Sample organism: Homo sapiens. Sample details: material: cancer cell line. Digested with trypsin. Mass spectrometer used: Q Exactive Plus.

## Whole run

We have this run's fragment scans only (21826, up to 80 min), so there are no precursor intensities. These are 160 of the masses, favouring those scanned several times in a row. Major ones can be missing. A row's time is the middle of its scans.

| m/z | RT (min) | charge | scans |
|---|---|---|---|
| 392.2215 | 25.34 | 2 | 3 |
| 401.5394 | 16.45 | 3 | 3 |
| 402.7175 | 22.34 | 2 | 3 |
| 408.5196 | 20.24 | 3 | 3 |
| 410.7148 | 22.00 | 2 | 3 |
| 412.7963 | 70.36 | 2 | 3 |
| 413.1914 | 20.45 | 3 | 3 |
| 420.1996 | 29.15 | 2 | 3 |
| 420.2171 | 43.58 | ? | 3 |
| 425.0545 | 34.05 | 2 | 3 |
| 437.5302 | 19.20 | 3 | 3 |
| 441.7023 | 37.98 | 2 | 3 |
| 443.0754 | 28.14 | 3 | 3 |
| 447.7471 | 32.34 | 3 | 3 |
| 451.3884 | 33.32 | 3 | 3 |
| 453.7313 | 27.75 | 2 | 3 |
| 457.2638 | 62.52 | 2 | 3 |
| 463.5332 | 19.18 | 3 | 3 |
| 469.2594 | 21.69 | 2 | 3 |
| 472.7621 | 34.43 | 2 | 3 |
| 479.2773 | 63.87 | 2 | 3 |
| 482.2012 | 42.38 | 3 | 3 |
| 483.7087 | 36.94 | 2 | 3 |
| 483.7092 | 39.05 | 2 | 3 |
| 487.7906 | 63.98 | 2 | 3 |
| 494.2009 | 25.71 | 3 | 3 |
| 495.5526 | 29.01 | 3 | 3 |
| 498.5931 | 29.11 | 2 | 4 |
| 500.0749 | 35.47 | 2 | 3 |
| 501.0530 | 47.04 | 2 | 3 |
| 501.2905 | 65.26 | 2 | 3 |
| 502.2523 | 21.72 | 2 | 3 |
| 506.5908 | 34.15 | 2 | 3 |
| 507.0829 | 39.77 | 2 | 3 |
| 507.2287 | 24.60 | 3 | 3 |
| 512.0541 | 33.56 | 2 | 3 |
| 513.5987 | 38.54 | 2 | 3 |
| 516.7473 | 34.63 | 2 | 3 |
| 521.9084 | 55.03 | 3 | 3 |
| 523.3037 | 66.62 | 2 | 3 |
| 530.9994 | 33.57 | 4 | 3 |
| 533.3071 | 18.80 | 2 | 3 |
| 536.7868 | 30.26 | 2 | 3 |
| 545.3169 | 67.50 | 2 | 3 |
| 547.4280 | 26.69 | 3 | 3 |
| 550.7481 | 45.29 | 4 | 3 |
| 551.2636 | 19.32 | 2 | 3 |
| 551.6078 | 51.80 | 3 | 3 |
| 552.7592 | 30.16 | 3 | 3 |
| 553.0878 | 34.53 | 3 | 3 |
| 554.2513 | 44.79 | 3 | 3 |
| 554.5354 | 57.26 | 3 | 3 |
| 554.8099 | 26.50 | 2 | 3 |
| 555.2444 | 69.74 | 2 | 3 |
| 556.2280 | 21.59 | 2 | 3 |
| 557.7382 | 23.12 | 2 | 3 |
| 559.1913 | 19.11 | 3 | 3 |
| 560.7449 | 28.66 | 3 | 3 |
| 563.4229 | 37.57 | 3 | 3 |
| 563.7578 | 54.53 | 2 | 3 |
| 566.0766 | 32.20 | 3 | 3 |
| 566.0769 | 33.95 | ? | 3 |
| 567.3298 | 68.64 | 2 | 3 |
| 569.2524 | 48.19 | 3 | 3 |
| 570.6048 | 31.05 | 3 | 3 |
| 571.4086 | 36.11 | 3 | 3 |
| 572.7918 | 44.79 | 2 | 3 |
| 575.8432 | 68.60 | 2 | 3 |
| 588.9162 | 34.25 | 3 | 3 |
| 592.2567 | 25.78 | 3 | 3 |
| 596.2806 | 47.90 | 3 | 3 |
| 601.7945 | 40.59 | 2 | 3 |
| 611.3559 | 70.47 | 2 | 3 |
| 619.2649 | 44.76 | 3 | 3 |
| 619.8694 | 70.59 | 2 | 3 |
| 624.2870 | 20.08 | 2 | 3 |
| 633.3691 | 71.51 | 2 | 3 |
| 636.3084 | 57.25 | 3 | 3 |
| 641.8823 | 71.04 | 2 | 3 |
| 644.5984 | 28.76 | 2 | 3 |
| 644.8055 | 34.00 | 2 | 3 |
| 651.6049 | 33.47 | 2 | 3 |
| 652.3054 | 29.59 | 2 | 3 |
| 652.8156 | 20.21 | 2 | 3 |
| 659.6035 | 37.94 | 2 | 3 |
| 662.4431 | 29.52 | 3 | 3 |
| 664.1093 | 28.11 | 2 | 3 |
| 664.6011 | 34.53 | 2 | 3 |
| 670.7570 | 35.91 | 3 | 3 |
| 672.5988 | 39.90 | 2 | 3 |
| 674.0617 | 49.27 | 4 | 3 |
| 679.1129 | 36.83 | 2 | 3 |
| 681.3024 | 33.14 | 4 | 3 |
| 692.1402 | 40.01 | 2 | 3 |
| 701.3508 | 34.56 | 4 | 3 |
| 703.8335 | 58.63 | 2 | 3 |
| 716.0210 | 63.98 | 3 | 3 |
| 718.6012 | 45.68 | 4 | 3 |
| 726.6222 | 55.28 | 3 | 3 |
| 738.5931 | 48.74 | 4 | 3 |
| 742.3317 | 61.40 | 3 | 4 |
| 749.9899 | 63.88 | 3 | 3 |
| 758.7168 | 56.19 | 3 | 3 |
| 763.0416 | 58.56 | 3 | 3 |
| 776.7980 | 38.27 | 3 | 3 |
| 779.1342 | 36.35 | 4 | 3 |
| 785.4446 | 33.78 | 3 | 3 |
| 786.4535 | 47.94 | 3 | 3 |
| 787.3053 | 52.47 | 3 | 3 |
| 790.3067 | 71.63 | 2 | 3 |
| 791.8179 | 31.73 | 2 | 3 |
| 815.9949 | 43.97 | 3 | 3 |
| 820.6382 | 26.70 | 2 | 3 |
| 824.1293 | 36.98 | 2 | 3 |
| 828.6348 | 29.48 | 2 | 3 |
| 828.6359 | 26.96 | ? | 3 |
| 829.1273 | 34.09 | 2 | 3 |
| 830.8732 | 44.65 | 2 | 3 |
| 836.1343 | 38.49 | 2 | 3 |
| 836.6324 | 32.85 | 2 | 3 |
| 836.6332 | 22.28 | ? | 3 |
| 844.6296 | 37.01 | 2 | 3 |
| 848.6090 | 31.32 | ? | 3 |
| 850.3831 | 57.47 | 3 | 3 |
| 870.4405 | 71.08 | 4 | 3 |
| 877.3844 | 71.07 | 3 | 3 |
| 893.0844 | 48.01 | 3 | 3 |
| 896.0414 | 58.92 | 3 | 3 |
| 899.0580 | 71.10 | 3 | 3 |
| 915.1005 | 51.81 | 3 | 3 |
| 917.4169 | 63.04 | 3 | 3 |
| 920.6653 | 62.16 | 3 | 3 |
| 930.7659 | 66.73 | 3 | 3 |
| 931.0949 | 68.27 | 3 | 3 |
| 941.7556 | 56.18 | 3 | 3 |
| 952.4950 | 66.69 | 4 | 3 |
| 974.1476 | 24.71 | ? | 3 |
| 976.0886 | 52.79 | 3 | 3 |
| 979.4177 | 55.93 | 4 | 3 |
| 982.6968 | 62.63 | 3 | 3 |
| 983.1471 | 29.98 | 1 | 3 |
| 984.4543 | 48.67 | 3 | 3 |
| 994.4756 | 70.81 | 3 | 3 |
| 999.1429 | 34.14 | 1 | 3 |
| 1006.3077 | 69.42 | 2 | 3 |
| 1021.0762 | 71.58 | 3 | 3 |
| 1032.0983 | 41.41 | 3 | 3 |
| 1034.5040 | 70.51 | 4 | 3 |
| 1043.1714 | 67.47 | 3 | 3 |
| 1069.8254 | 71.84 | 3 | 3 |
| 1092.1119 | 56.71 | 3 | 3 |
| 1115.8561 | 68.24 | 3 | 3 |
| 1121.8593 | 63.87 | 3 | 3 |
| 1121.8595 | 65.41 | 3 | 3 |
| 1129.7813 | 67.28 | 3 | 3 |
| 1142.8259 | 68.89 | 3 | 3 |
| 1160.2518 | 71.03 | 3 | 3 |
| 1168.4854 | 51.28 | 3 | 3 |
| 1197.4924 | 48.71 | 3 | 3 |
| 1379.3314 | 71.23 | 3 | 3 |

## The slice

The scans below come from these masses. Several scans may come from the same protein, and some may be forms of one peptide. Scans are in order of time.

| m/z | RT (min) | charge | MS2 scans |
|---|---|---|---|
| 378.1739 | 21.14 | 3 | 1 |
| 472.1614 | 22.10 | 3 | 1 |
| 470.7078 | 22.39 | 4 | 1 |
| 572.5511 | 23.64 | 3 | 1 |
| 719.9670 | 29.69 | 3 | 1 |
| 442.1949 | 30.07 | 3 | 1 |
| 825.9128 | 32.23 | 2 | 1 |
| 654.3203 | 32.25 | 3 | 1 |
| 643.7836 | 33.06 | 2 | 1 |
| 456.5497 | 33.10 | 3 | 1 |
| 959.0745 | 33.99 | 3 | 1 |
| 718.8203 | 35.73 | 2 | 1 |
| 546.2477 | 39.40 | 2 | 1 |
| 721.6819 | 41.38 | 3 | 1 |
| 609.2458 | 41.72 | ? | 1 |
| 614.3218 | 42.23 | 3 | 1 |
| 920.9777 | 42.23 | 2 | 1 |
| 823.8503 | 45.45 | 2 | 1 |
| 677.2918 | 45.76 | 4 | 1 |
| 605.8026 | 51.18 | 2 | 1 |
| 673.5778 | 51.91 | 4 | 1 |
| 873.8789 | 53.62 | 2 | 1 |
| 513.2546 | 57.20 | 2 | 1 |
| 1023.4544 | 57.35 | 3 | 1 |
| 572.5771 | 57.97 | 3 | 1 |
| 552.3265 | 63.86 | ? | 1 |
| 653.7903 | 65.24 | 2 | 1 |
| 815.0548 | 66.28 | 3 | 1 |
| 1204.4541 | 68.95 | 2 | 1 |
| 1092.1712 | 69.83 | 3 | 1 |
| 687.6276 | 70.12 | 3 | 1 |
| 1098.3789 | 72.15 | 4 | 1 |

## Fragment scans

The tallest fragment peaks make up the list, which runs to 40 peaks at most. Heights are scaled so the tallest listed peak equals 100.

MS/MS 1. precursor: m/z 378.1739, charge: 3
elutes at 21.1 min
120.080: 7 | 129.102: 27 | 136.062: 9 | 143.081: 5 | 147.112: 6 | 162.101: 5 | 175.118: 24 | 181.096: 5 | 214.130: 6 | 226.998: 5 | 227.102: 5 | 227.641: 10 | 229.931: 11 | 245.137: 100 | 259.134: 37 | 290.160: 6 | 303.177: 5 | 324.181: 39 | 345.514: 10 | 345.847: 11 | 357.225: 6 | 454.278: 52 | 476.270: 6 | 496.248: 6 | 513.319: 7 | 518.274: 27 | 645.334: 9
Peak identities: nothing assigned
Interpretation: not identified

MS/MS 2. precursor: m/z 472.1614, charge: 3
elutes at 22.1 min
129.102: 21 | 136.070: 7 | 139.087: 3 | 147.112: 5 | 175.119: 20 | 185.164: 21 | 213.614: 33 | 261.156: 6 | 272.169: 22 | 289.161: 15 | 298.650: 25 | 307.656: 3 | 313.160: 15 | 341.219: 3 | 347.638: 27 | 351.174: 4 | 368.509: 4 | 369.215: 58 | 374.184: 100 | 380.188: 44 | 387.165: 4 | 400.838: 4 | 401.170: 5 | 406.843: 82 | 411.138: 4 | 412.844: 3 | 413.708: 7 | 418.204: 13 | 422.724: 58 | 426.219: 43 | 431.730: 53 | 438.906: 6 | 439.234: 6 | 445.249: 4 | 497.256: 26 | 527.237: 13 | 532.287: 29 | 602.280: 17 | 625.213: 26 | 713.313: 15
Peak identities:
m/z 175.119: y1+
m/z 213.614: y3++
m/z 289.161: y2+
m/z 313.160: b3-H3PO4+
m/z 411.138: b3+
m/z 426.219: y3+
m/z 497.256: y4+
Interpretation: SRS(ph)Y(ph)S(ph)PAHNR
Assignment confidence: uncertain
Runners-up: S(ph)RSY(ph)S(ph)PAHNR (uncertain)
Protein: Thyroid hormone receptor-associated protein 3 (THRAP3, Q9Y2W1)

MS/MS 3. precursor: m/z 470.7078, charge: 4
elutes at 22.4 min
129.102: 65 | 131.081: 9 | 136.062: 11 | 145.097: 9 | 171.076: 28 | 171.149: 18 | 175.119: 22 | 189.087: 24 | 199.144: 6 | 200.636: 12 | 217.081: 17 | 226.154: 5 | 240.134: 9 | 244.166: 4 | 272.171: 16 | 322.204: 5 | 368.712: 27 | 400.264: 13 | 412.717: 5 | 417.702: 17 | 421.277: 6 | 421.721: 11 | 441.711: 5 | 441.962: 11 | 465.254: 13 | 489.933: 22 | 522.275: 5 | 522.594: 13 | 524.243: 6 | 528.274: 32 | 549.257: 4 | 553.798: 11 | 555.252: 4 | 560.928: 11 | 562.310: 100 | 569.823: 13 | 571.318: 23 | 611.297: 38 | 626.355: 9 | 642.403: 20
Peak identities:
m/z 175.119: y1+
m/z 189.087: a2+
m/z 200.636: y3++
m/z 217.081: b2+
m/z 400.264: y3+
m/z 549.257: y4-H2O+
m/z 555.252: y13+++
m/z 611.297: y10-H3PO4++
Interpretation: TDSEKPFRGS(ph)QS(ph)PKR
Assignment confidence: favoured
Runners-up: TDS(ph)EKPFRGSQS(ph)PKR (outside chance)
Protein: Thyroid hormone receptor-associated protein 3 (THRAP3, Q9Y2W1)

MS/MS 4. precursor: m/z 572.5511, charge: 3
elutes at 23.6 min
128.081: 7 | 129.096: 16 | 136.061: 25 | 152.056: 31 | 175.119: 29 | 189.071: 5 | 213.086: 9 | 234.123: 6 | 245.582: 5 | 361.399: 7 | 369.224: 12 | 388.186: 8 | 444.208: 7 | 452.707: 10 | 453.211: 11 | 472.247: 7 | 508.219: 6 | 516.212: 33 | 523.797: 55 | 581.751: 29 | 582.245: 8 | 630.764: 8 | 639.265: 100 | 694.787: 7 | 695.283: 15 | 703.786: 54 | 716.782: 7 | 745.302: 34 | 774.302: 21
Peak identities:
m/z 175.119: y1+
m/z 388.186: y6++
m/z 452.707: y7++
m/z 453.211: y7++ M+1
m/z 581.751: y9++
m/z 639.265: y10++
m/z 694.787: y11-H2O++
m/z 703.786: y11++
m/z 745.302: y12-H3PO4++
Interpretation: AGT(ph)EDEEEEEEGRR
Assignment confidence: secure
Protein: Proteasome assembly chaperone 1 (PSMG1, O95456)

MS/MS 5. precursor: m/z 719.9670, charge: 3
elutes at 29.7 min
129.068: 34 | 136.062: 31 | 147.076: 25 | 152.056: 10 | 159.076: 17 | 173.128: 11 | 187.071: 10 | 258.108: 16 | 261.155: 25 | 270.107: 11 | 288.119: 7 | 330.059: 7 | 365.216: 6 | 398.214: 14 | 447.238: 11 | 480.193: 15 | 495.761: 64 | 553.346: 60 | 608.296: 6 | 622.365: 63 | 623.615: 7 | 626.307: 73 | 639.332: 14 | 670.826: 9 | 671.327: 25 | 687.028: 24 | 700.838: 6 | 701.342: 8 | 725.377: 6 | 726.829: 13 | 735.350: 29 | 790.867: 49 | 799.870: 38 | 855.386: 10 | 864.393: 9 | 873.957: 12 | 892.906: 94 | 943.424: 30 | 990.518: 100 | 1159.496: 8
Peak identities:
m/z 147.076: a2+
m/z 159.076: int. TG
m/z 187.071: int. GE
m/z 258.108: b3-H2O+
m/z 261.155: y2+
m/z 270.107: int. TGE-H2O
m/z 288.119: int. TGE
m/z 365.216: int. PPAV
m/z 398.214: y3+
m/z 447.238: y8++
m/z 495.761: y9++
m/z 626.307: y5+
m/z 700.838: y13++
m/z 701.342: y13++ M+1
m/z 725.377: y6+
m/z 735.350: y14-H3PO4++
m/z 799.870: y15-H3PO4++
m/z 864.393: y16-H3PO4++
m/z 892.906: y17-H3PO4++
m/z 943.424: y18-H3PO4++
m/z 990.518: y9+
Interpretation: SSTGEES(ph)GSEHPPAVPMHNK
Assignment confidence: probable
Runners-up: SSTGEESGS(ph)EHPPAVPMHNK (outside chance)
Protein: Ribosomal RNA processing protein 1 homolog B (RRP1B, Q14684)

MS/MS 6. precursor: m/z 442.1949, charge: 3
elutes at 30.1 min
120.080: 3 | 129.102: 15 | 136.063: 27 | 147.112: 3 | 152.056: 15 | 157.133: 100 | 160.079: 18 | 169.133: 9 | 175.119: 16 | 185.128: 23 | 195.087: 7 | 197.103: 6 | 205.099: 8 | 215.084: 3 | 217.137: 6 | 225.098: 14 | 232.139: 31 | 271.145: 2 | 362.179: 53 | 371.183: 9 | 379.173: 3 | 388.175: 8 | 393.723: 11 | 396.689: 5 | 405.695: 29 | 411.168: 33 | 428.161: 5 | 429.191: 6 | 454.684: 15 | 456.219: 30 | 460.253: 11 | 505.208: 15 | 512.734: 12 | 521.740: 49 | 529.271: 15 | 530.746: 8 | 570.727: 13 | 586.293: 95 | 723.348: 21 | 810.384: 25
Peak identities:
m/z 157.133: a2+
m/z 175.119: y1+
m/z 185.128: b2+
m/z 195.087: int. HG
m/z 197.103: int. SH-CO
m/z 225.098: int. SH
m/z 232.139: y2+
m/z 362.179: y7-H3PO4++
m/z 405.695: y8-H3PO4++
m/z 411.168: y7++
m/z 454.684: y8++
m/z 456.219: y9-H3PO4++
m/z 460.253: y4+
m/z 505.208: y9++
m/z 521.740: y10-H3PO4++
m/z 529.271: y5-H3PO4+
m/z 570.727: y10++
m/z 586.293: y6-H3PO4+
m/z 723.348: y7-H3PO4+
m/z 810.384: y8-H3PO4+
Interpretation: ALMTSHGS(ph)VEGR
Assignment confidence: secure
Protein: Protein ECT2 (ECT2, Q9H8V3)

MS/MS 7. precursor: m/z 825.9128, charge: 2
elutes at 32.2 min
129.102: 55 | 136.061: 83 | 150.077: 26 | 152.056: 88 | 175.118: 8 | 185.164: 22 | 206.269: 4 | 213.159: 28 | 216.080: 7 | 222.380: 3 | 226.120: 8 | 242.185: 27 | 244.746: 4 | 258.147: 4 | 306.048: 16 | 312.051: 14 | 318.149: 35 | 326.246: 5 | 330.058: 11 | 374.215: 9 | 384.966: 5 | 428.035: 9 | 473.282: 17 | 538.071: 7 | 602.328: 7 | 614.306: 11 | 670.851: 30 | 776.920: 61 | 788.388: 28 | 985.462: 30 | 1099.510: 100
Peak identities:
m/z 175.118: y1+
m/z 185.164: a2+
m/z 213.159: b2+
m/z 242.185: int. LK
m/z 326.246: b3+
m/z 374.215: y3+
m/z 473.282: y4+
m/z 602.328: y5+
m/z 614.306: y11-H3PO4++
m/z 670.851: y12-H3PO4++
m/z 776.920: parent-H3PO4++
m/z 788.388: y7+
m/z 985.462: y9-H3PO4+
m/z 1099.510: y10-H3PO4+
Interpretation: VILKNS(ph)QGEEVAQR
Assignment confidence: secure
Protein: Lamin-B1 (LMNB1, P20700)

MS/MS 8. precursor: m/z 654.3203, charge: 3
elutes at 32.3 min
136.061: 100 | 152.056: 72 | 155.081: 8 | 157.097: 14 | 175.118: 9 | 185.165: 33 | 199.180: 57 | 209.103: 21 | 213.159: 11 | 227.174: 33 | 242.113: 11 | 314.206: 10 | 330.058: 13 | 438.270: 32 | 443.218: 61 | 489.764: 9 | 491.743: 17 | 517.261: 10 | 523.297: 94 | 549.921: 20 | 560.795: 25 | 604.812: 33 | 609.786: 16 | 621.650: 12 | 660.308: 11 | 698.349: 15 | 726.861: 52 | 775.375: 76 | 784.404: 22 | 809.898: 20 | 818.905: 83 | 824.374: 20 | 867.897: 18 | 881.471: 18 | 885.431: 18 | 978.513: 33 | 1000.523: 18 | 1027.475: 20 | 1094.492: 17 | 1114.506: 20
Peak identities:
m/z 155.081: int. PG
m/z 175.118: y1+
m/z 199.180: a2+
m/z 227.174: b2+
m/z 242.113: int. SPG
m/z 314.206: b3+
m/z 523.297: y5+
m/z 549.921: y16+++
m/z 560.795: y11-H3PO4++
m/z 609.786: y11++
m/z 660.308: y12++
m/z 698.349: y14-H3PO4++
m/z 726.861: y15-H3PO4++
m/z 818.905: y17-H3PO4++
m/z 824.374: y16++
m/z 867.897: y17++
Interpretation: IISPGSSTPSSTRS(ph)PPPGR
Assignment confidence: uncertain
Runners-up: IISPGSSTPS(ph)STRSPPPGR (outside chance); IISPGSSTPSS(ph)TRSPPPGR (outside chance); IISPGSSTPSST(ph)RSPPPGR (outside chance)
Protein: Regulation of nuclear pre-mRNA domain-containing protein 2 (RPRD2, Q5VT52)

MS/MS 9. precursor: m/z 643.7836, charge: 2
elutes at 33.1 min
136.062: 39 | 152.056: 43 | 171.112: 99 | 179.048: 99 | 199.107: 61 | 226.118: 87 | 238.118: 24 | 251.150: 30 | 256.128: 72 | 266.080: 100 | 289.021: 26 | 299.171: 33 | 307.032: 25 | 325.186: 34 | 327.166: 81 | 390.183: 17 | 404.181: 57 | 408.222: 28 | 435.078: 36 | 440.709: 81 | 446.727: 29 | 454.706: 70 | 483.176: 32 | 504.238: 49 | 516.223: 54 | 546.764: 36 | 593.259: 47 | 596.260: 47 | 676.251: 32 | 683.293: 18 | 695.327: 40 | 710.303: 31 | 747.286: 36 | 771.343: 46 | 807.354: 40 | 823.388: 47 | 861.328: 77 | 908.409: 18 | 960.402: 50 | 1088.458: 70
Peak identities: nothing assigned
Interpretation: no peptide assigned

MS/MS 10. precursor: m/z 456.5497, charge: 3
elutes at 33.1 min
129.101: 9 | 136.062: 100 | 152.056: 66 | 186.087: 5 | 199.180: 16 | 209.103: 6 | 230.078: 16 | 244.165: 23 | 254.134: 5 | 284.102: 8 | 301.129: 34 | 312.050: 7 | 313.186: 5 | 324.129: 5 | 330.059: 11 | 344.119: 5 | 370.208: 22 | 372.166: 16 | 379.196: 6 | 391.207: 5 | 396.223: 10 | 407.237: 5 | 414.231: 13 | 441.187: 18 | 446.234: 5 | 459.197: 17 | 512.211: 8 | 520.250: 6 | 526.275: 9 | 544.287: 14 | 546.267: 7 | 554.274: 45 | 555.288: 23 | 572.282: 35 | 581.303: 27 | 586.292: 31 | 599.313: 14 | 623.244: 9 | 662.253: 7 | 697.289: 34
Peak identities:
m/z 129.101: y1-H2O+
m/z 244.165: y2+
m/z 301.129: b2+
m/z 313.186: y3-H3PO4+
m/z 372.166: b3+
m/z 414.231: y4-H3PO4+
m/z 441.187: b4-H2O+
m/z 459.197: b4+
m/z 512.211: y4+
m/z 544.287: a5+
m/z 554.274: b5-H2O+
m/z 572.282: b5+
m/z 599.313: y6-H3PO4+
m/z 623.244: y5-NH3+
m/z 697.289: y6+
Interpretation: YHASLVGQTS(ph)PK
Assignment confidence: probable
Protein: Nucleolar protein 58 (NOP58, Q9Y2X3)

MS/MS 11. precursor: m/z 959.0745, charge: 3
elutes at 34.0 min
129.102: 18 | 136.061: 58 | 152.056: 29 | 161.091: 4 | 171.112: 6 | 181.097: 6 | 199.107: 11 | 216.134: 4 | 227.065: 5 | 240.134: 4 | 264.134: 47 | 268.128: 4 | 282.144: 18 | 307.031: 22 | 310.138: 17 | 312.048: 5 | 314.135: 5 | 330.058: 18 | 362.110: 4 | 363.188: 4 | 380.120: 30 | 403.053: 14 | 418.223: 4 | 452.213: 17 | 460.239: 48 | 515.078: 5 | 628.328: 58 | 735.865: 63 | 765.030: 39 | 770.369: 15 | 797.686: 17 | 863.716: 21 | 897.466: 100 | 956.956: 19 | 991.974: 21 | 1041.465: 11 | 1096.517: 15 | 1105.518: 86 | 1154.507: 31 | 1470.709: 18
Peak identities:
m/z 129.102: y1-H2O+
m/z 171.112: int. PT-CO
m/z 181.097: int. PT-H2O
m/z 199.107: int. PT
m/z 216.134: int. SK
m/z 268.128: b3-H3PO4+
m/z 314.135: int. PSE
m/z 363.188: y3+
m/z 460.239: y4+
m/z 628.328: y6+
m/z 735.865: y14++
m/z 770.369: y15-H3PO4++
m/z 897.466: y9+
m/z 956.956: y19-H3PO4++
m/z 1041.465: y20++
m/z 1105.518: y22-H3PO4++
m/z 1154.507: y22++
m/z 1470.709: y14+
Interpretation: TS(ph)PTTPEASATNS(ph)PC(cam)TSKPATPAPSEK
Assignment confidence: uncertain
Runners-up: TSPTT(ph)PEASATNS(ph)PC(cam)TSKPATPAPSEK (outside chance); T(ph)SPTTPEASATNS(ph)PC(cam)TSKPATPAPSEK (outside chance)
Protein: Chromodomain-helicase-DNA-binding protein 3 (CHD3, Q12873), if the peptide is right

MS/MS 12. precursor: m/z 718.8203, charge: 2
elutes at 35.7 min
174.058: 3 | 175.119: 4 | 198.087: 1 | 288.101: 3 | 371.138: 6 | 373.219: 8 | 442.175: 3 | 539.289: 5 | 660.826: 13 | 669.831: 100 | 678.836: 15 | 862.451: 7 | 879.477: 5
Peak identities:
m/z 174.058: b1+
m/z 175.119: y1+
m/z 288.101: b2+
m/z 371.138: b3-H2O+
m/z 373.219: y3+
m/z 442.175: b4-H2O+
m/z 539.289: y5-H3PO4+
m/z 669.831: parent-H3PO4++
m/z 879.477: y8-H3PO4+
Interpretation: (ac)-MNTAPSRPS(ph)PTR
Assignment confidence: probable
Runners-up: (ac)-MNTAPS(ph)RPSPTR (outside chance)
Protein: Nuclear receptor coactivator 5 (NCOA5, Q9HCD5)

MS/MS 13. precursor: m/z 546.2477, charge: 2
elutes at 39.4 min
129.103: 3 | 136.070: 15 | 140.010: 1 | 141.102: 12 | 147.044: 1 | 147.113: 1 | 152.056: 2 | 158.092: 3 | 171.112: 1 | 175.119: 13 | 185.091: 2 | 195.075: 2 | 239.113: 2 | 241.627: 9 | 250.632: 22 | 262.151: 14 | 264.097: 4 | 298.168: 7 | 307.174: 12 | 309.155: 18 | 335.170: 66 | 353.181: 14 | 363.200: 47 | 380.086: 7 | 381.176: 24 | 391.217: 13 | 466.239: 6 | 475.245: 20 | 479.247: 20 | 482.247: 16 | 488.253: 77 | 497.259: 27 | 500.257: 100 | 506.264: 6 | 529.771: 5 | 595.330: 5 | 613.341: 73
Peak identities:
m/z 158.092: y1-NH3+
m/z 175.119: y1+
m/z 185.091: a2+
m/z 195.075: b2-H2O+
m/z 239.113: int. HT
m/z 241.627: y4-H2O++
m/z 250.632: y4++
m/z 262.151: y2+
m/z 298.168: y5-H2O++
m/z 307.174: y5++
m/z 363.200: y3+
m/z 380.086: b3+
m/z 381.176: b4-H3PO4+
m/z 391.217: y7-H3PO4++
m/z 482.247: y4-H2O+
m/z 497.259: parent-H3PO4++
m/z 500.257: y4+
m/z 595.330: y5-H2O+
m/z 613.341: y5+
Interpretation: (pyro)-QTS(ph)VLHTSR
Assignment confidence: favoured
Runners-up: (pyro)-QT(ph)SVLHTSR (outside chance)
Protein: Microtubule-associated serine/threonine-protein kinase 3 (MAST3, O60307)

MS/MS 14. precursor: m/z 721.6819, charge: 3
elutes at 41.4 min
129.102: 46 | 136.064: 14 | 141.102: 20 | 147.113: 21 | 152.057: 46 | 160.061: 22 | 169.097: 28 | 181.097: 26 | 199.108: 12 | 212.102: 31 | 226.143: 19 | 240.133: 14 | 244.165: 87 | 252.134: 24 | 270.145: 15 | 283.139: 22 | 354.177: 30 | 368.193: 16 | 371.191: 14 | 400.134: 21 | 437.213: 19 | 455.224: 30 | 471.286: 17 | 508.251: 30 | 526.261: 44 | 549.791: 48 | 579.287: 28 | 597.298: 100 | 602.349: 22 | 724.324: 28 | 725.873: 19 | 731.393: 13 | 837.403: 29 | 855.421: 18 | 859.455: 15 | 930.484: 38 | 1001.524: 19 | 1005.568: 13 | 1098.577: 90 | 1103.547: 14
Peak identities:
m/z 129.102: y1-H2O+
m/z 141.102: int. AP-CO
m/z 147.113: y1+
m/z 169.097: int. AP
m/z 181.097: int. PT-H2O
m/z 199.108: int. PT
m/z 212.102: b3-H3PO4+
m/z 240.133: int. AAP
m/z 244.165: y2+
m/z 252.134: int. APT-H2O
m/z 270.145: int. APT
m/z 283.139: b4-H3PO4+
m/z 354.177: b5-H3PO4+
m/z 368.193: int. PAAQ
m/z 371.191: int. PTAT
m/z 455.224: b6-H3PO4+
m/z 526.261: b7-H3PO4+
m/z 549.791: y11++
m/z 597.298: b8-H3PO4+
m/z 602.349: y6+
m/z 725.873: y15-H2O++
m/z 731.393: y7+
m/z 859.455: y8+
m/z 930.484: y9+
m/z 1001.524: y10+
m/z 1098.577: y11+
Interpretation: AAS(ph)AATAAPTATPAAQESGTIPK
Assignment confidence: uncertain
Runners-up: AASAATAAPTAT(ph)PAAQESGTIPK (outside chance); AASAATAAPT(ph)ATPAAQESGTIPK (outside chance); AASAAT(ph)AAPTATPAAQESGTIPK (outside chance)
Protein: Alkyldihydroxyacetonephosphate synthase, peroxisomal (AGPS, O00116)

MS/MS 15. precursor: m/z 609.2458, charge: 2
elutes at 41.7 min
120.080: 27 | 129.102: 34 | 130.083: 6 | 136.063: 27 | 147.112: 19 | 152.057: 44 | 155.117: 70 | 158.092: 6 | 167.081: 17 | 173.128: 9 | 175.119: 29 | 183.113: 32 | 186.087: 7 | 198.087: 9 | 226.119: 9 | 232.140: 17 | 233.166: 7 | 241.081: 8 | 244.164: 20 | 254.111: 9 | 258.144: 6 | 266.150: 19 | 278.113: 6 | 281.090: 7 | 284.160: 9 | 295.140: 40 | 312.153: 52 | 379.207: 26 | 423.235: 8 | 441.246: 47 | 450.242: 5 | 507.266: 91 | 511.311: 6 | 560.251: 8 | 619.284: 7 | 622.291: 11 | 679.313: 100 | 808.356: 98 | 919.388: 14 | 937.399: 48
Peak identities:
m/z 120.080: Imm-F
m/z 158.092: y1-NH3+
m/z 175.119: y1+
m/z 183.113: b2-H3PO4+
m/z 232.140: y2+
m/z 281.090: b2+
m/z 312.153: b3-H3PO4+
m/z 379.207: y3+
m/z 450.242: y4+
m/z 507.266: y5+
m/z 560.251: parent-H3PO4++
m/z 622.291: y6+
m/z 679.313: y7+
m/z 808.356: y8+
m/z 919.388: y9-H2O+
m/z 937.399: y9+
Interpretation: S(ph)IEEGDGAFGR
Assignment confidence: secure
Protein: GRB10-interacting GYF protein 1 (GIGYF1, O75420)

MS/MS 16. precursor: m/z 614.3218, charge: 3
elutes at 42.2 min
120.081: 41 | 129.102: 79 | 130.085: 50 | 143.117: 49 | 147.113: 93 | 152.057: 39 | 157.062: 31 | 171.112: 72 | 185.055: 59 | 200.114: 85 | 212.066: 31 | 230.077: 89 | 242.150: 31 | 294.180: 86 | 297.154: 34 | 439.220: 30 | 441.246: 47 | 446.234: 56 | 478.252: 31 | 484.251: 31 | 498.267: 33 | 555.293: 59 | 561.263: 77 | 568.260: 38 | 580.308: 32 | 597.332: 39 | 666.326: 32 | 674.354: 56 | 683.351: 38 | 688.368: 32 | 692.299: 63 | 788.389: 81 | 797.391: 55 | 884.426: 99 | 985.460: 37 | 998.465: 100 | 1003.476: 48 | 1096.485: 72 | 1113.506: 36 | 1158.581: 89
Peak identities:
m/z 129.102: y1-H2O+
m/z 130.085: y1-NH3+
m/z 143.117: a2+
m/z 147.113: y1+
m/z 171.112: b2+
m/z 242.150: b3+
m/z 446.234: y4+
m/z 484.251: b5+
m/z 561.263: y5+
m/z 580.308: b6-NH3+
m/z 597.332: b6+
m/z 674.354: y6+
m/z 788.389: y7+
m/z 985.460: y9-H2O+
m/z 1003.476: y9+
Interpretation: VAAQNLIQNTNIDNGQK
Assignment confidence: secure
Protein: Mediator of RNA polymerase II transcription subunit 29 (MED29, Q9NX70)

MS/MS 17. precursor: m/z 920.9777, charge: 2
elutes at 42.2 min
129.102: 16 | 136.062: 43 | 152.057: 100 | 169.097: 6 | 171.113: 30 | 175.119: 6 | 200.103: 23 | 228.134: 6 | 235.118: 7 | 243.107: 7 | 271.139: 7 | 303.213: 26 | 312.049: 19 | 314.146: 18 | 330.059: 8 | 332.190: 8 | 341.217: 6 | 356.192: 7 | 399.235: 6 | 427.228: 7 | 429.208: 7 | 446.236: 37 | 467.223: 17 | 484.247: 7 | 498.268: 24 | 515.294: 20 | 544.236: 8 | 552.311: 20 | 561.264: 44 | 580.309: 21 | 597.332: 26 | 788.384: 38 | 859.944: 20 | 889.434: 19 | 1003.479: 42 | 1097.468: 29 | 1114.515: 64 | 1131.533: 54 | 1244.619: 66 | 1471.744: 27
The same neutral mass as scan 16, at another charge and at about the same time. Recurring here: scan 16's b2+, b5+, b6+, y4+, y5+, y7+ and y9+.
Peak identities:
m/z 129.102: y1-H2O+
m/z 171.113: b2+
m/z 200.103: int. AQ
m/z 228.134: int. NL
m/z 243.107: int. QN
m/z 271.139: int. AAQ
m/z 314.146: int. AQN
m/z 332.190: y3+
m/z 341.217: int. NLI
m/z 356.192: int. QNL
m/z 427.228: int. AQNL
m/z 429.208: y4-NH3+
m/z 446.236: y4+
m/z 467.223: b5-NH3+
m/z 484.247: b5+
m/z 544.236: y5-NH3+
m/z 561.264: y5+
m/z 580.309: b6-NH3+
m/z 597.332: b6+
m/z 788.384: y7+
m/z 889.434: y8+
m/z 1003.479: y9+
m/z 1114.515: y10-NH3+
m/z 1131.533: y10+
m/z 1244.619: y11+
m/z 1471.744: y13+
Interpretation: VAAQNLIQNTNIDNGQK
Assignment confidence: secure
Protein: Mediator of RNA polymerase II transcription subunit 29 (MED29, Q9NX70)

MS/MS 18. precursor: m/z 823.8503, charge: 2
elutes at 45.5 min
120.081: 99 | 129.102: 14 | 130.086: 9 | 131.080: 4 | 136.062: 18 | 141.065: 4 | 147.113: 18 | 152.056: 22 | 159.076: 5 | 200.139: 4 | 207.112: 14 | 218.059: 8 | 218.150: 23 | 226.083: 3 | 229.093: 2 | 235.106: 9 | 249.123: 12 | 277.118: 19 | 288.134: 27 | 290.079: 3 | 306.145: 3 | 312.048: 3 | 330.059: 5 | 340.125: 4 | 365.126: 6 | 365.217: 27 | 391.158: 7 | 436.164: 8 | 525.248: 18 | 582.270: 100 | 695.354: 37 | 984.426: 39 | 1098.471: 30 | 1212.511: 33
Peak identities:
m/z 120.081: Imm-F
m/z 129.102: y1-H2O+
m/z 130.086: y1-NH3+
m/z 131.080: a2+
m/z 141.065: b2-H2O+
m/z 147.113: y1+
m/z 159.076: b2+
m/z 200.139: y2-H2O+
m/z 207.112: int. SF-CO
m/z 218.059: int. GC(cam)
m/z 218.150: y2+
m/z 229.093: int. NN
m/z 235.106: int. SF
m/z 249.123: int. FE-CO
m/z 277.118: int. FE
m/z 288.134: b3-H2O+
m/z 290.079: int. C(cam)E
m/z 306.145: b3+
m/z 365.126: int. GC(cam)F
m/z 365.217: y3+
m/z 391.158: int. FEN
m/z 436.164: int. GC(cam)FA
m/z 525.248: y4+
m/z 582.270: y5+
m/z 695.354: y6+
m/z 984.426: y8+
m/z 1098.471: y9+
m/z 1212.511: y10+
Interpretation: ASFENNC(cam)EIGC(cam)FAK
Assignment confidence: secure
Protein: Eukaryotic translation initiation factor 6 (EIF6, P56537)

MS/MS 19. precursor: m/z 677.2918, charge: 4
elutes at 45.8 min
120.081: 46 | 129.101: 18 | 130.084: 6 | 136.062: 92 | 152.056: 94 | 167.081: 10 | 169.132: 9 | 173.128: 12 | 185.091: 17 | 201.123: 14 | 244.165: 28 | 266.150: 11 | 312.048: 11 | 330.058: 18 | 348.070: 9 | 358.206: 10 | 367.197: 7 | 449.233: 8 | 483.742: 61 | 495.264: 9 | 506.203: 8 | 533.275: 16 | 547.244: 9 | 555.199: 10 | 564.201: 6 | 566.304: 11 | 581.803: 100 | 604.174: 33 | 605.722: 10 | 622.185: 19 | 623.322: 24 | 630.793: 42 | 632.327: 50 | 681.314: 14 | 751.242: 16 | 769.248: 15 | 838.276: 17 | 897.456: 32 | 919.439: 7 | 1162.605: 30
Peak identities:
m/z 120.081: Imm-F
m/z 129.101: y1-H2O+
m/z 130.084: y1-NH3+
m/z 167.081: int. PS-H2O
m/z 173.128: int. TV-CO
m/z 185.091: int. PS
m/z 201.123: int. TV
m/z 244.165: y2+
m/z 358.206: y3+
m/z 449.233: y8++
m/z 483.742: y9-H3PO4++
m/z 495.264: y4+
m/z 533.275: y10-H3PO4++
m/z 564.201: b10-H2O++
m/z 566.304: y5+
m/z 581.803: y11-H3PO4++
m/z 604.174: b5-H2O+
m/z 622.185: b5+
m/z 630.793: y11++
m/z 632.327: y12-H3PO4++
m/z 681.314: y12++
m/z 751.242: b6-H2O+
m/z 769.248: b6+
m/z 838.276: b7-H2O+
m/z 897.456: y8+
m/z 1162.605: y11-H3PO4+
Interpretation: HS(ph)SETFSSTTTVTPVS(ph)PSFAHNPK
Assignment confidence: favoured
Runners-up: HSS(ph)ETFSSTTTVTPVS(ph)PSFAHNPK (outside chance)
Protein: Insulin receptor substrate 2 (IRS2, Q9Y4H2)

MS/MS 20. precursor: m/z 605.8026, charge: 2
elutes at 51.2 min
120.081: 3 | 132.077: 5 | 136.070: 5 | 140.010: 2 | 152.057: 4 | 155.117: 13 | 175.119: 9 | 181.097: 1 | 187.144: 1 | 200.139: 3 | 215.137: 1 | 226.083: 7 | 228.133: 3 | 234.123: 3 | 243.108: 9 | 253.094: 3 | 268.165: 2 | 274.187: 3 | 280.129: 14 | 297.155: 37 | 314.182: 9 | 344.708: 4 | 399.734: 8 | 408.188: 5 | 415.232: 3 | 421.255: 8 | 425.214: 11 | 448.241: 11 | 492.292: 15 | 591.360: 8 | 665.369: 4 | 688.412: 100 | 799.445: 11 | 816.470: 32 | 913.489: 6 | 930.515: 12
Peak identities:
m/z 120.081: Imm-F
m/z 140.010: a1+
m/z 175.119: y1+
m/z 200.139: int. IN-CO
m/z 228.133: int. IN
m/z 243.108: int. NQ
m/z 253.094: a2+
m/z 268.165: int. PVA
m/z 274.187: y2+
m/z 297.155: b3-H3PO4+
m/z 344.708: y6++
m/z 415.232: int. PVAF
m/z 421.255: y3+
m/z 425.214: b4-H3PO4+
m/z 492.292: y4+
m/z 591.360: y5+
m/z 688.412: y6+
m/z 799.445: y7-NH3+
m/z 816.470: y7+
m/z 913.489: y8-NH3+
m/z 930.515: y8+
Interpretation: S(ph)INQPVAFVR
Assignment confidence: secure
Protein: SRA stem-loop-interacting RNA-binding protein, mitochondrial (SLIRP, Q9GZT3)

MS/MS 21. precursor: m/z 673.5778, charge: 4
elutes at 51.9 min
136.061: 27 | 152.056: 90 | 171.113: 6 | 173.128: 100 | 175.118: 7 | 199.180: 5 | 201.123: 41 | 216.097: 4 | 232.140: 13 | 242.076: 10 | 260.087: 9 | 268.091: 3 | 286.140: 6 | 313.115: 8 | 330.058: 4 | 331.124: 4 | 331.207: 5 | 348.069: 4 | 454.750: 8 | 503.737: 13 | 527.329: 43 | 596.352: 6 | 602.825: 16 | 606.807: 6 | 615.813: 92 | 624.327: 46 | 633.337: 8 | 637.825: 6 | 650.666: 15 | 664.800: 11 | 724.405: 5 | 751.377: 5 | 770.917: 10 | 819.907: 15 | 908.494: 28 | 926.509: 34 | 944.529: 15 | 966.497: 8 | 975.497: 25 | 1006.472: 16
Peak identities:
m/z 171.113: int. LG
m/z 173.128: a2+
m/z 175.118: y1+
m/z 201.123: b2+
m/z 216.097: int. SQ
m/z 232.140: y2+
m/z 242.076: int. GDS-H2O
m/z 260.087: int. GDS
m/z 286.140: int. LGD
m/z 331.124: int. GDSA
m/z 331.207: y3+
m/z 454.750: y9-H3PO4++
m/z 503.737: y9++
m/z 527.329: y5+
m/z 596.352: y6-H3PO4+
m/z 724.405: b14++
m/z 751.377: y14-H3PO4++
m/z 819.907: y15-H3PO4++
m/z 908.494: y9-H3PO4+
m/z 975.497: y18-H3PO4++
m/z 1006.472: y9+
Interpretation: SLLGDSAPTLHLNKGT(ph)PSQS(ph)PVVGR
Assignment confidence: probable
Protein: Arf-GAP domain and FG repeat-containing protein 1 (AGFG1, P52594)

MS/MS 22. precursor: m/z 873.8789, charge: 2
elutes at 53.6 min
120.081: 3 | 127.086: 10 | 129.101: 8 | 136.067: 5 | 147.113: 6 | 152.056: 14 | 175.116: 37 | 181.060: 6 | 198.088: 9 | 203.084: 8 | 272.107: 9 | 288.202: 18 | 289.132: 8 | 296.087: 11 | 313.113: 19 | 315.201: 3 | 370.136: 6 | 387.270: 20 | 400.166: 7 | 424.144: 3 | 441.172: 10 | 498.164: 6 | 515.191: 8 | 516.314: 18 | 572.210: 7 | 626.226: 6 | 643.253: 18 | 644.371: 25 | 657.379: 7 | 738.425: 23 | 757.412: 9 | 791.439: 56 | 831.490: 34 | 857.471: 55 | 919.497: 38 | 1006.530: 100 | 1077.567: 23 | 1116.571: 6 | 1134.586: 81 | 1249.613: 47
Peak identities:
m/z 120.081: Imm-F
m/z 175.116: y1+
m/z 203.084: b2+
m/z 272.107: b3-H3PO4+
m/z 288.202: y2+
m/z 387.270: y3+
m/z 400.166: b4-H3PO4+
m/z 515.191: b5-H3PO4+
m/z 516.314: y4+
m/z 572.210: b6-H3PO4+
m/z 643.253: b7-H3PO4+
m/z 644.371: y5+
m/z 791.439: y6+
m/z 919.497: y7+
m/z 1006.530: y8+
m/z 1077.567: y9+
m/z 1116.571: y10-H2O+
m/z 1134.586: y10+
m/z 1249.613: y11+
Interpretation: AMS(ph)QDGASQFQEVIR
Assignment confidence: secure
Protein: UTP--glucose-1-phosphate uridylyltransferase (UGP2, Q16851)

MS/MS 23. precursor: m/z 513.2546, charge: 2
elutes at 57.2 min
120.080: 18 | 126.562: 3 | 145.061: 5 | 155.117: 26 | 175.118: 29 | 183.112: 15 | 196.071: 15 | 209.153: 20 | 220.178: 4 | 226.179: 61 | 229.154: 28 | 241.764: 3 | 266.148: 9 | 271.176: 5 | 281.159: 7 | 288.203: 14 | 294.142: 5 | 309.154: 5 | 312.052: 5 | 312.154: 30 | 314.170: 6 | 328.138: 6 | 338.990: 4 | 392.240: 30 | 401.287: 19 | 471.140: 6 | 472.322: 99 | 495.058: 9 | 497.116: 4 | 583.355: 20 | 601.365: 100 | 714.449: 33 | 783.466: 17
Peak identities:
m/z 145.061: b2+
m/z 175.118: y1+
m/z 271.176: y2-NH3+
m/z 288.203: y2+
m/z 314.170: int. LEA
m/z 392.240: y7-H3PO4++
m/z 401.287: y3+
m/z 472.322: y4+
m/z 583.355: y5-H2O+
m/z 601.365: y5+
m/z 714.449: y6+
m/z 783.466: y7-H3PO4+
Interpretation: GSS(ph)LEALLR
Assignment confidence: secure
Protein: Zinc finger protein ubi-d4 (DPF2, Q92785)

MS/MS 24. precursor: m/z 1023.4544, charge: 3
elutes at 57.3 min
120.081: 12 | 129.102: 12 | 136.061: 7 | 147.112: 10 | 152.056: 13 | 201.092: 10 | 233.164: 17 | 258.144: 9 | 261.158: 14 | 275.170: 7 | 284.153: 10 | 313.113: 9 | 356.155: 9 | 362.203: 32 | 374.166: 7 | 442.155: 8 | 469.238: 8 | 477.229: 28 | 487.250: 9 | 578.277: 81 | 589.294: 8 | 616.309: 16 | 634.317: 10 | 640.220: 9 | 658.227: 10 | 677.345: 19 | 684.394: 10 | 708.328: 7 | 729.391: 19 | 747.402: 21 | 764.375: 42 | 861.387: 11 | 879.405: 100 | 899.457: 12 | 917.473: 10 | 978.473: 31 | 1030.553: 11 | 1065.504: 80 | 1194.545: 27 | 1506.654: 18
Peak identities:
m/z 120.081: Imm-F
m/z 129.102: y1-H2O+
m/z 147.112: y1+
m/z 233.164: a2+
m/z 258.144: y2-NH3+
m/z 261.158: b2+
m/z 275.170: y2+
m/z 362.203: y3+
m/z 374.166: int. SGTQ
m/z 477.229: y4+
m/z 578.277: y5+
m/z 616.309: b6-H2O+
m/z 634.317: b6+
m/z 677.345: y6+
m/z 729.391: b7-H2O+
m/z 747.402: b7+
m/z 764.375: y7+
m/z 861.387: y8-H2O+
m/z 879.405: y8+
m/z 917.473: b9-H2O+
m/z 978.473: y9+
m/z 1030.553: b10-H2O+
m/z 1065.504: y10+
m/z 1194.545: y11+
m/z 1506.654: y14-H3PO4+
Interpretation: LFSGTQISTIAESEDS(ph)QESVDSVTDSQK
Assignment confidence: uncertain
Runners-up: LFSGTQISTIAES(ph)EDSQESVDSVTDSQK (outside chance); LFSGTQIST(ph)IAESEDSQESVDSVTDSQK (outside chance); LFSGTQIS(ph)TIAESEDSQESVDSVTDSQK (outside chance)
Protein: Isoform 2 of Cyclic AMP-responsive element-binding protein 1 (CREB1, P16220-1) (or a close relative)

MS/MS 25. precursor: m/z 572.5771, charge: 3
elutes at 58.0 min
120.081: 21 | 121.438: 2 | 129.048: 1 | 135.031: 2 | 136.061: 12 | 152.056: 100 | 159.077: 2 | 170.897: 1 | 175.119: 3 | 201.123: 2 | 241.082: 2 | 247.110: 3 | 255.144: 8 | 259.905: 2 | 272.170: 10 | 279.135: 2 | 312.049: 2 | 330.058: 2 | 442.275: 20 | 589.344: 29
Peak identities:
m/z 120.081: Imm-F
m/z 175.119: y1+
m/z 255.144: y2-NH3+
m/z 272.170: y2+
m/z 442.275: y4+
m/z 589.344: y5+
Interpretation: S(ph)QSEEEEEVFGIPR
Assignment confidence: uncertain
Runners-up: SQS(ph)EEEEEVFGIPR (uncertain)
Protein: EF-hand calcium-binding domain-containing protein 4B (CRACR2A, Q9BSW2)

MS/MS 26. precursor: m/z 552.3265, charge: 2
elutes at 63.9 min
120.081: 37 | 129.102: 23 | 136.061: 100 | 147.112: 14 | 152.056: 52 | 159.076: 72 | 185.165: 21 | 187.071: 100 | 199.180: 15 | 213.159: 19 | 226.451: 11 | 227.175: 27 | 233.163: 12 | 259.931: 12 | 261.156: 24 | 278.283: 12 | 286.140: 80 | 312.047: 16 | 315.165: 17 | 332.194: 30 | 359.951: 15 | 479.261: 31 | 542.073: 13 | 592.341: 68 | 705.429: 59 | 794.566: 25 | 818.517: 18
Peak identities:
m/z 120.081: Imm-F
m/z 129.102: y1-H2O+
m/z 147.112: y1+
m/z 159.076: a2+
m/z 185.165: int. VL-CO
m/z 187.071: b2+
m/z 199.180: int. LL-CO
m/z 213.159: int. VL
m/z 227.175: int. LL
m/z 261.156: y2+
m/z 286.140: b3+
m/z 315.165: y3-NH3+
m/z 332.194: y3+
m/z 479.261: y4+
m/z 592.341: y5+
m/z 705.429: y6+
m/z 818.517: y7+
Interpretation: DAVLLLFANK
Assignment confidence: secure
Protein: ADP-ribosylation factor 4 (ARF4, P18085)

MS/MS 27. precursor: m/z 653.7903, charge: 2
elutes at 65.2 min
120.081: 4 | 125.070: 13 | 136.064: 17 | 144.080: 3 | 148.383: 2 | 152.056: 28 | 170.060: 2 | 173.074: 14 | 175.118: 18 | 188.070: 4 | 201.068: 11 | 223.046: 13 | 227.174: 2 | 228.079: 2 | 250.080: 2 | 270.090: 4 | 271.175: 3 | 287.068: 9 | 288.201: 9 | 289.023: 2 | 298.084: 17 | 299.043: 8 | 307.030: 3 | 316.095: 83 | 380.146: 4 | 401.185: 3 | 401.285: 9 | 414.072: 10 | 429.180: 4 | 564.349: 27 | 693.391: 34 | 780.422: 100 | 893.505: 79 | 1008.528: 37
Peak identities:
m/z 175.118: y1+
m/z 201.068: b2-H3PO4+
m/z 227.174: int. II
m/z 271.175: y2-NH3+
m/z 288.201: y2+
m/z 299.043: b2+
m/z 316.095: b3-H3PO4+
m/z 380.146: int. SEY
m/z 401.285: y3+
m/z 414.072: b3+
m/z 429.180: b4-H3PO4+
m/z 564.349: y4+
m/z 693.391: y5+
m/z 780.422: y6+
m/z 893.505: y7+
m/z 1008.528: y8+
Interpretation: S(ph)MDLSEYIIR
Assignment confidence: secure
Protein: RNA cytidine acetyltransferase (NAT10, Q9H0A0)

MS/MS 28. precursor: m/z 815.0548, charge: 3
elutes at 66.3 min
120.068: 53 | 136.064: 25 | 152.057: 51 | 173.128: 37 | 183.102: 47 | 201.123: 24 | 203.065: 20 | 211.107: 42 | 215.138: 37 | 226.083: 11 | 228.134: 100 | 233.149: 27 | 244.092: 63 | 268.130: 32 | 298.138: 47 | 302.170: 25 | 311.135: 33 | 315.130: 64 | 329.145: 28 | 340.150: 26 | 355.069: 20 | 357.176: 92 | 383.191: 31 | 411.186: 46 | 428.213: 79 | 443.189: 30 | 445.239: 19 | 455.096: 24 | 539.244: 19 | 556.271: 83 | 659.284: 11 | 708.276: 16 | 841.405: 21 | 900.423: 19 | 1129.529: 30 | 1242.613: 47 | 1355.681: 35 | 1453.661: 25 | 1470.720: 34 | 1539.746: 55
Peak identities:
m/z 173.128: int. SL-CO
m/z 201.123: int. SL
m/z 203.065: int. DS
m/z 211.107: b2-NH3+
m/z 215.138: y2-H2O+
m/z 226.083: int. NE-H2O
m/z 228.134: b2+
m/z 233.149: y2+
m/z 244.092: int. NE
m/z 302.170: y3-H2O+
m/z 311.135: int. EAQ-H2O
m/z 315.130: int. NEA
m/z 329.145: int. EAQ
m/z 340.150: b3-NH3+
m/z 357.176: b3+
m/z 411.186: b4-NH3+
m/z 428.213: b4+
m/z 443.189: int. NEAQ
m/z 539.244: b5-NH3+
m/z 556.271: b5+
m/z 659.284: y11++
m/z 841.405: b8+
Interpretation: LNEAQPSTIATS(ph)MRDSLIDSLT
Assignment confidence: outside chance
Runners-up: LNEAQPSTIATSMRDS(ph)LIDSLT (outside chance); LNEAQPSTIATSMRDSLIDS(ph)LT (outside chance); LNEAQPSTIAT(ph)SMRDSLIDSLT (outside chance)
Protein: Eukaryotic translation initiation factor 6 (EIF6, P56537)

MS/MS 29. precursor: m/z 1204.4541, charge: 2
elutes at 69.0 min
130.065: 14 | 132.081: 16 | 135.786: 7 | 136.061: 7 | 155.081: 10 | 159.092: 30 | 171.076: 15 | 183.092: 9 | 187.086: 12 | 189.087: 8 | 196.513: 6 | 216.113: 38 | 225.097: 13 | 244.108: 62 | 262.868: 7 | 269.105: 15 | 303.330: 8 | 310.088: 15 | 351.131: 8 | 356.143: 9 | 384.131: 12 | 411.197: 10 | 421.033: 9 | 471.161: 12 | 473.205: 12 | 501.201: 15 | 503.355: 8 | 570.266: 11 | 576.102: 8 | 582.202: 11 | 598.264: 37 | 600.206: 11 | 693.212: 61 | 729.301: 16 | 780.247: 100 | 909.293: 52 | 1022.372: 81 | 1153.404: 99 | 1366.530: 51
Peak identities:
m/z 159.092: Imm-W
m/z 171.076: int. ST-H2O
m/z 189.087: int. ST
m/z 216.113: a2+
m/z 225.097: int. SH
m/z 244.108: b2+
m/z 269.105: int. HM
m/z 310.088: y2+
m/z 384.131: int. HMD
m/z 501.201: b5-H3PO4+
m/z 693.212: y5+
m/z 780.247: y6+
m/z 909.293: y7+
m/z 1022.372: y8+
m/z 1153.404: y9+
m/z 1366.530: y11+
Interpretation: GWSTS(ph)ENSLNVMLESHMDC(cam)M
Assignment confidence: outside chance
Runners-up: GWS(ph)TSENSLNVMLESHMDC(cam)M (outside chance); GWSTSENS(ph)LNVMLESHMDC(cam)M (outside chance); GWST(ph)SENSLNVMLESHMDC(cam)M (outside chance)
Protein: Histone chaperone ASF1A (ASF1A, Q9Y294)

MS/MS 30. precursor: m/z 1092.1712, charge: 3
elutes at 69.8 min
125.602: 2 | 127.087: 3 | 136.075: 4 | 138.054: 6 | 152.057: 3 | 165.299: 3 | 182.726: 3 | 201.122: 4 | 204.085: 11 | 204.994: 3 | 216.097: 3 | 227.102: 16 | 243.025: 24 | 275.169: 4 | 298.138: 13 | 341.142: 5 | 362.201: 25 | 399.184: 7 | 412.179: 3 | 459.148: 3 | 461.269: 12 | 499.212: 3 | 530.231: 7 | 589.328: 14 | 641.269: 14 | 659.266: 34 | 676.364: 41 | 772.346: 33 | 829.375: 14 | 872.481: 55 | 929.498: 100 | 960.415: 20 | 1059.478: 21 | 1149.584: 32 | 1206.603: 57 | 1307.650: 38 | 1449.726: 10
Peak identities:
m/z 136.075: Imm-Y
m/z 201.122: b2+
m/z 216.097: int. TGG
m/z 227.102: int. PE
m/z 275.169: y3+
m/z 298.138: int. PEA
m/z 341.142: int. GGPE
m/z 362.201: y4+
m/z 399.184: b4-H3PO4+
m/z 461.269: y5+
m/z 589.328: y7+
m/z 659.266: b6-H3PO4+
m/z 676.364: y8+
m/z 772.346: b7-H3PO4+
m/z 829.375: b8-H3PO4+
m/z 872.481: y10+
m/z 929.498: y11+
m/z 960.415: b9-H3PO4+
m/z 1059.478: b10-H3PO4+
m/z 1149.584: y13+
m/z 1206.603: y14+
m/z 1307.650: y15+
m/z 1449.726: y17+
Interpretation: SLS(ph)EMEIGMVVGGPEASAAATGGYGPVSGAVSGAK
Assignment confidence: favoured
Runners-up: S(ph)LSEMEIGMVVGGPEASAAATGGYGPVSGAVSGAK (outside chance)
Protein: Serum response factor (SRF, P11831)

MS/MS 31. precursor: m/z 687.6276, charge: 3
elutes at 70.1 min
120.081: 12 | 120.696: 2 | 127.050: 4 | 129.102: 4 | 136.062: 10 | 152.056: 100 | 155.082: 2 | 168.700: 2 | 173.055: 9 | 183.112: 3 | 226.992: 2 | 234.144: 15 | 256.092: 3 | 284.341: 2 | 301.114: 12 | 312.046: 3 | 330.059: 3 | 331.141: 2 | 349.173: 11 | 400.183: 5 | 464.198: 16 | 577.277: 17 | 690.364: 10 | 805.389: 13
Peak identities:
m/z 120.081: Imm-F
m/z 129.102: y1-H2O+
m/z 173.055: b2+
m/z 234.144: y2+
m/z 301.114: b3+
m/z 349.173: y3+
m/z 400.183: b4+
m/z 464.198: y4+
m/z 577.277: y5+
m/z 690.364: y6+
m/z 805.389: y7+
Interpretation: GDQVLNFS(ph)DAEDLIDDSK
Assignment confidence: secure
Protein: Microspherule protein 1 (MCRS1, Q96EZ8)

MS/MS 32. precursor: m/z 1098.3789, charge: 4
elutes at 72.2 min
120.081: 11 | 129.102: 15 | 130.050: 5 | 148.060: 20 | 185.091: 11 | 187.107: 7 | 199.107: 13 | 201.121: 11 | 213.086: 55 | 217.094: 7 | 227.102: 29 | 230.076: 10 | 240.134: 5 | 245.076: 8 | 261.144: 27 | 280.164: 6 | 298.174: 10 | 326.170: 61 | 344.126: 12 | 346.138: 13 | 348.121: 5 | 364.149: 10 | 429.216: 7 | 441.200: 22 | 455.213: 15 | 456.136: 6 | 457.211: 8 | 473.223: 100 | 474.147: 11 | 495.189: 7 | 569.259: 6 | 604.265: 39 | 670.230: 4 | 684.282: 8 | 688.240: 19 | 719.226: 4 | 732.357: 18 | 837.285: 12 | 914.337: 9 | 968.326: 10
Peak identities: nothing assigned
Interpretation: unknown

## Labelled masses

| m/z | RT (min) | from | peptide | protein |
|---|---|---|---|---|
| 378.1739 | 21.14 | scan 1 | unknown | - |
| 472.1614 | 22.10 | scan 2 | SRS(ph)Y(ph)S(ph)PAHNR (site uncertain) | THRAP3 |
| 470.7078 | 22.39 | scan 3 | TDSEKPFRGS(ph)QS(ph)PKR (site uncertain) | THRAP3 |
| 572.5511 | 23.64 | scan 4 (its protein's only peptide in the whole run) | AGT(ph)EDEEEEEEGRR | PSMG1 (rests on one peptide) |
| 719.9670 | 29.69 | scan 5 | SSTGEES(ph)GSEHPPAVPMHNK (site uncertain) | RRP1B |
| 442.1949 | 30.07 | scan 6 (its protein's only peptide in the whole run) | ALMTSHGS(ph)VEGR | ECT2 (rests on one peptide) |
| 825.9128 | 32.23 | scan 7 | VILKNS(ph)QGEEVAQR | LMNB1 |
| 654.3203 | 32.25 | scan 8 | IISPGSSTPSSTRS(ph)PPPGR (site uncertain) | RPRD2 |
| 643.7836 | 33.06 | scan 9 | unknown | - |
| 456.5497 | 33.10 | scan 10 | YHASLVGQTS(ph)PK | NOP58 |
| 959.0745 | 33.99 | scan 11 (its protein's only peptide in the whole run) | TS(ph)PTTPEASATNS(ph)PC(cam)TSKPATPAPSEK (uncertain) | CHD3, if the peptide is right (rests on one peptide) |
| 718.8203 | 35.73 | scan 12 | (ac)-MNTAPSRPS(ph)PTR (site uncertain) | NCOA5 |
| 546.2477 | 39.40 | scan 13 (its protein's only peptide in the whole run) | (pyro)-QTS(ph)VLHTSR (site uncertain) | MAST3 (rests on one peptide) |
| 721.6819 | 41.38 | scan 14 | AAS(ph)AATAAPTATPAAQESGTIPK (site uncertain) | AGPS |
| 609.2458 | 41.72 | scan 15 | S(ph)IEEGDGAFGR | GIGYF1 |
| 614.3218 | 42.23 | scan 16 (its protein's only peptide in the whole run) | VAAQNLIQNTNIDNGQK | MED29 (rests on one peptide) |
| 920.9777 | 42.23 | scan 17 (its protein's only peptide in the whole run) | VAAQNLIQNTNIDNGQK | MED29 (rests on one peptide) |
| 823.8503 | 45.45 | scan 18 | ASFENNC(cam)EIGC(cam)FAK | EIF6 |
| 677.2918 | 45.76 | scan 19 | HS(ph)SETFSSTTTVTPVS(ph)PSFAHNPK (site uncertain) | IRS2 |
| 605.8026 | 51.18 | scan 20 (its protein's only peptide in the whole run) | S(ph)INQPVAFVR | SLIRP (rests on one peptide) |
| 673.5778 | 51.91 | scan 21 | SLLGDSAPTLHLNKGT(ph)PSQS(ph)PVVGR | AGFG1 |
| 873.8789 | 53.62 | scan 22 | AMS(ph)QDGASQFQEVIR | UGP2 |
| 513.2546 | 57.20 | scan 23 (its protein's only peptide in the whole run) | GSS(ph)LEALLR | DPF2 (rests on one peptide) |
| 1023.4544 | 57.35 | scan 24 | LFSGTQISTIAESEDS(ph)QESVDSVTDSQK (site uncertain) | CREB1 (or a close relative) |
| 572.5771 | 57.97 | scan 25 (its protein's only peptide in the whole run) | S(ph)QSEEEEEVFGIPR (site uncertain) | CRACR2A (rests on one peptide) |
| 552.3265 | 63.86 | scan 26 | DAVLLLFANK | ARF4 |
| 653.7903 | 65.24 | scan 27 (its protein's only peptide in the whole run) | S(ph)MDLSEYIIR | NAT10 (rests on one peptide) |
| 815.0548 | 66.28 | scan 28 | LNEAQPSTIATS(ph)MRDSLIDSLT (site uncertain) | EIF6 |
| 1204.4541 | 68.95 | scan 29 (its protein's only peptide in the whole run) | GWSTS(ph)ENSLNVMLESHMDC(cam)M (site uncertain) | ASF1A (rests on one peptide) |
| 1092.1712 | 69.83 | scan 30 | SLS(ph)EMEIGMVVGGPEASAAATGGYGPVSGAVSGAK (site uncertain) | SRF |
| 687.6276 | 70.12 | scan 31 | GDQVLNFS(ph)DAEDLIDDSK | MCRS1 |
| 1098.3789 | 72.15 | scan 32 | unknown | - |

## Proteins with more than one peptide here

- Scans 2 and 3: 2 peptides of Thyroid hormone receptor-associated protein 3 (THRAP3, Q9Y2W1). These scans cover residues 51-60 and 397-411 of its 955 residues.
- Scans 18 and 28: 2 peptides of Eukaryotic translation initiation factor 6 (EIF6, P56537). These scans cover residues 5-18 and 224-245 of its 245 residues.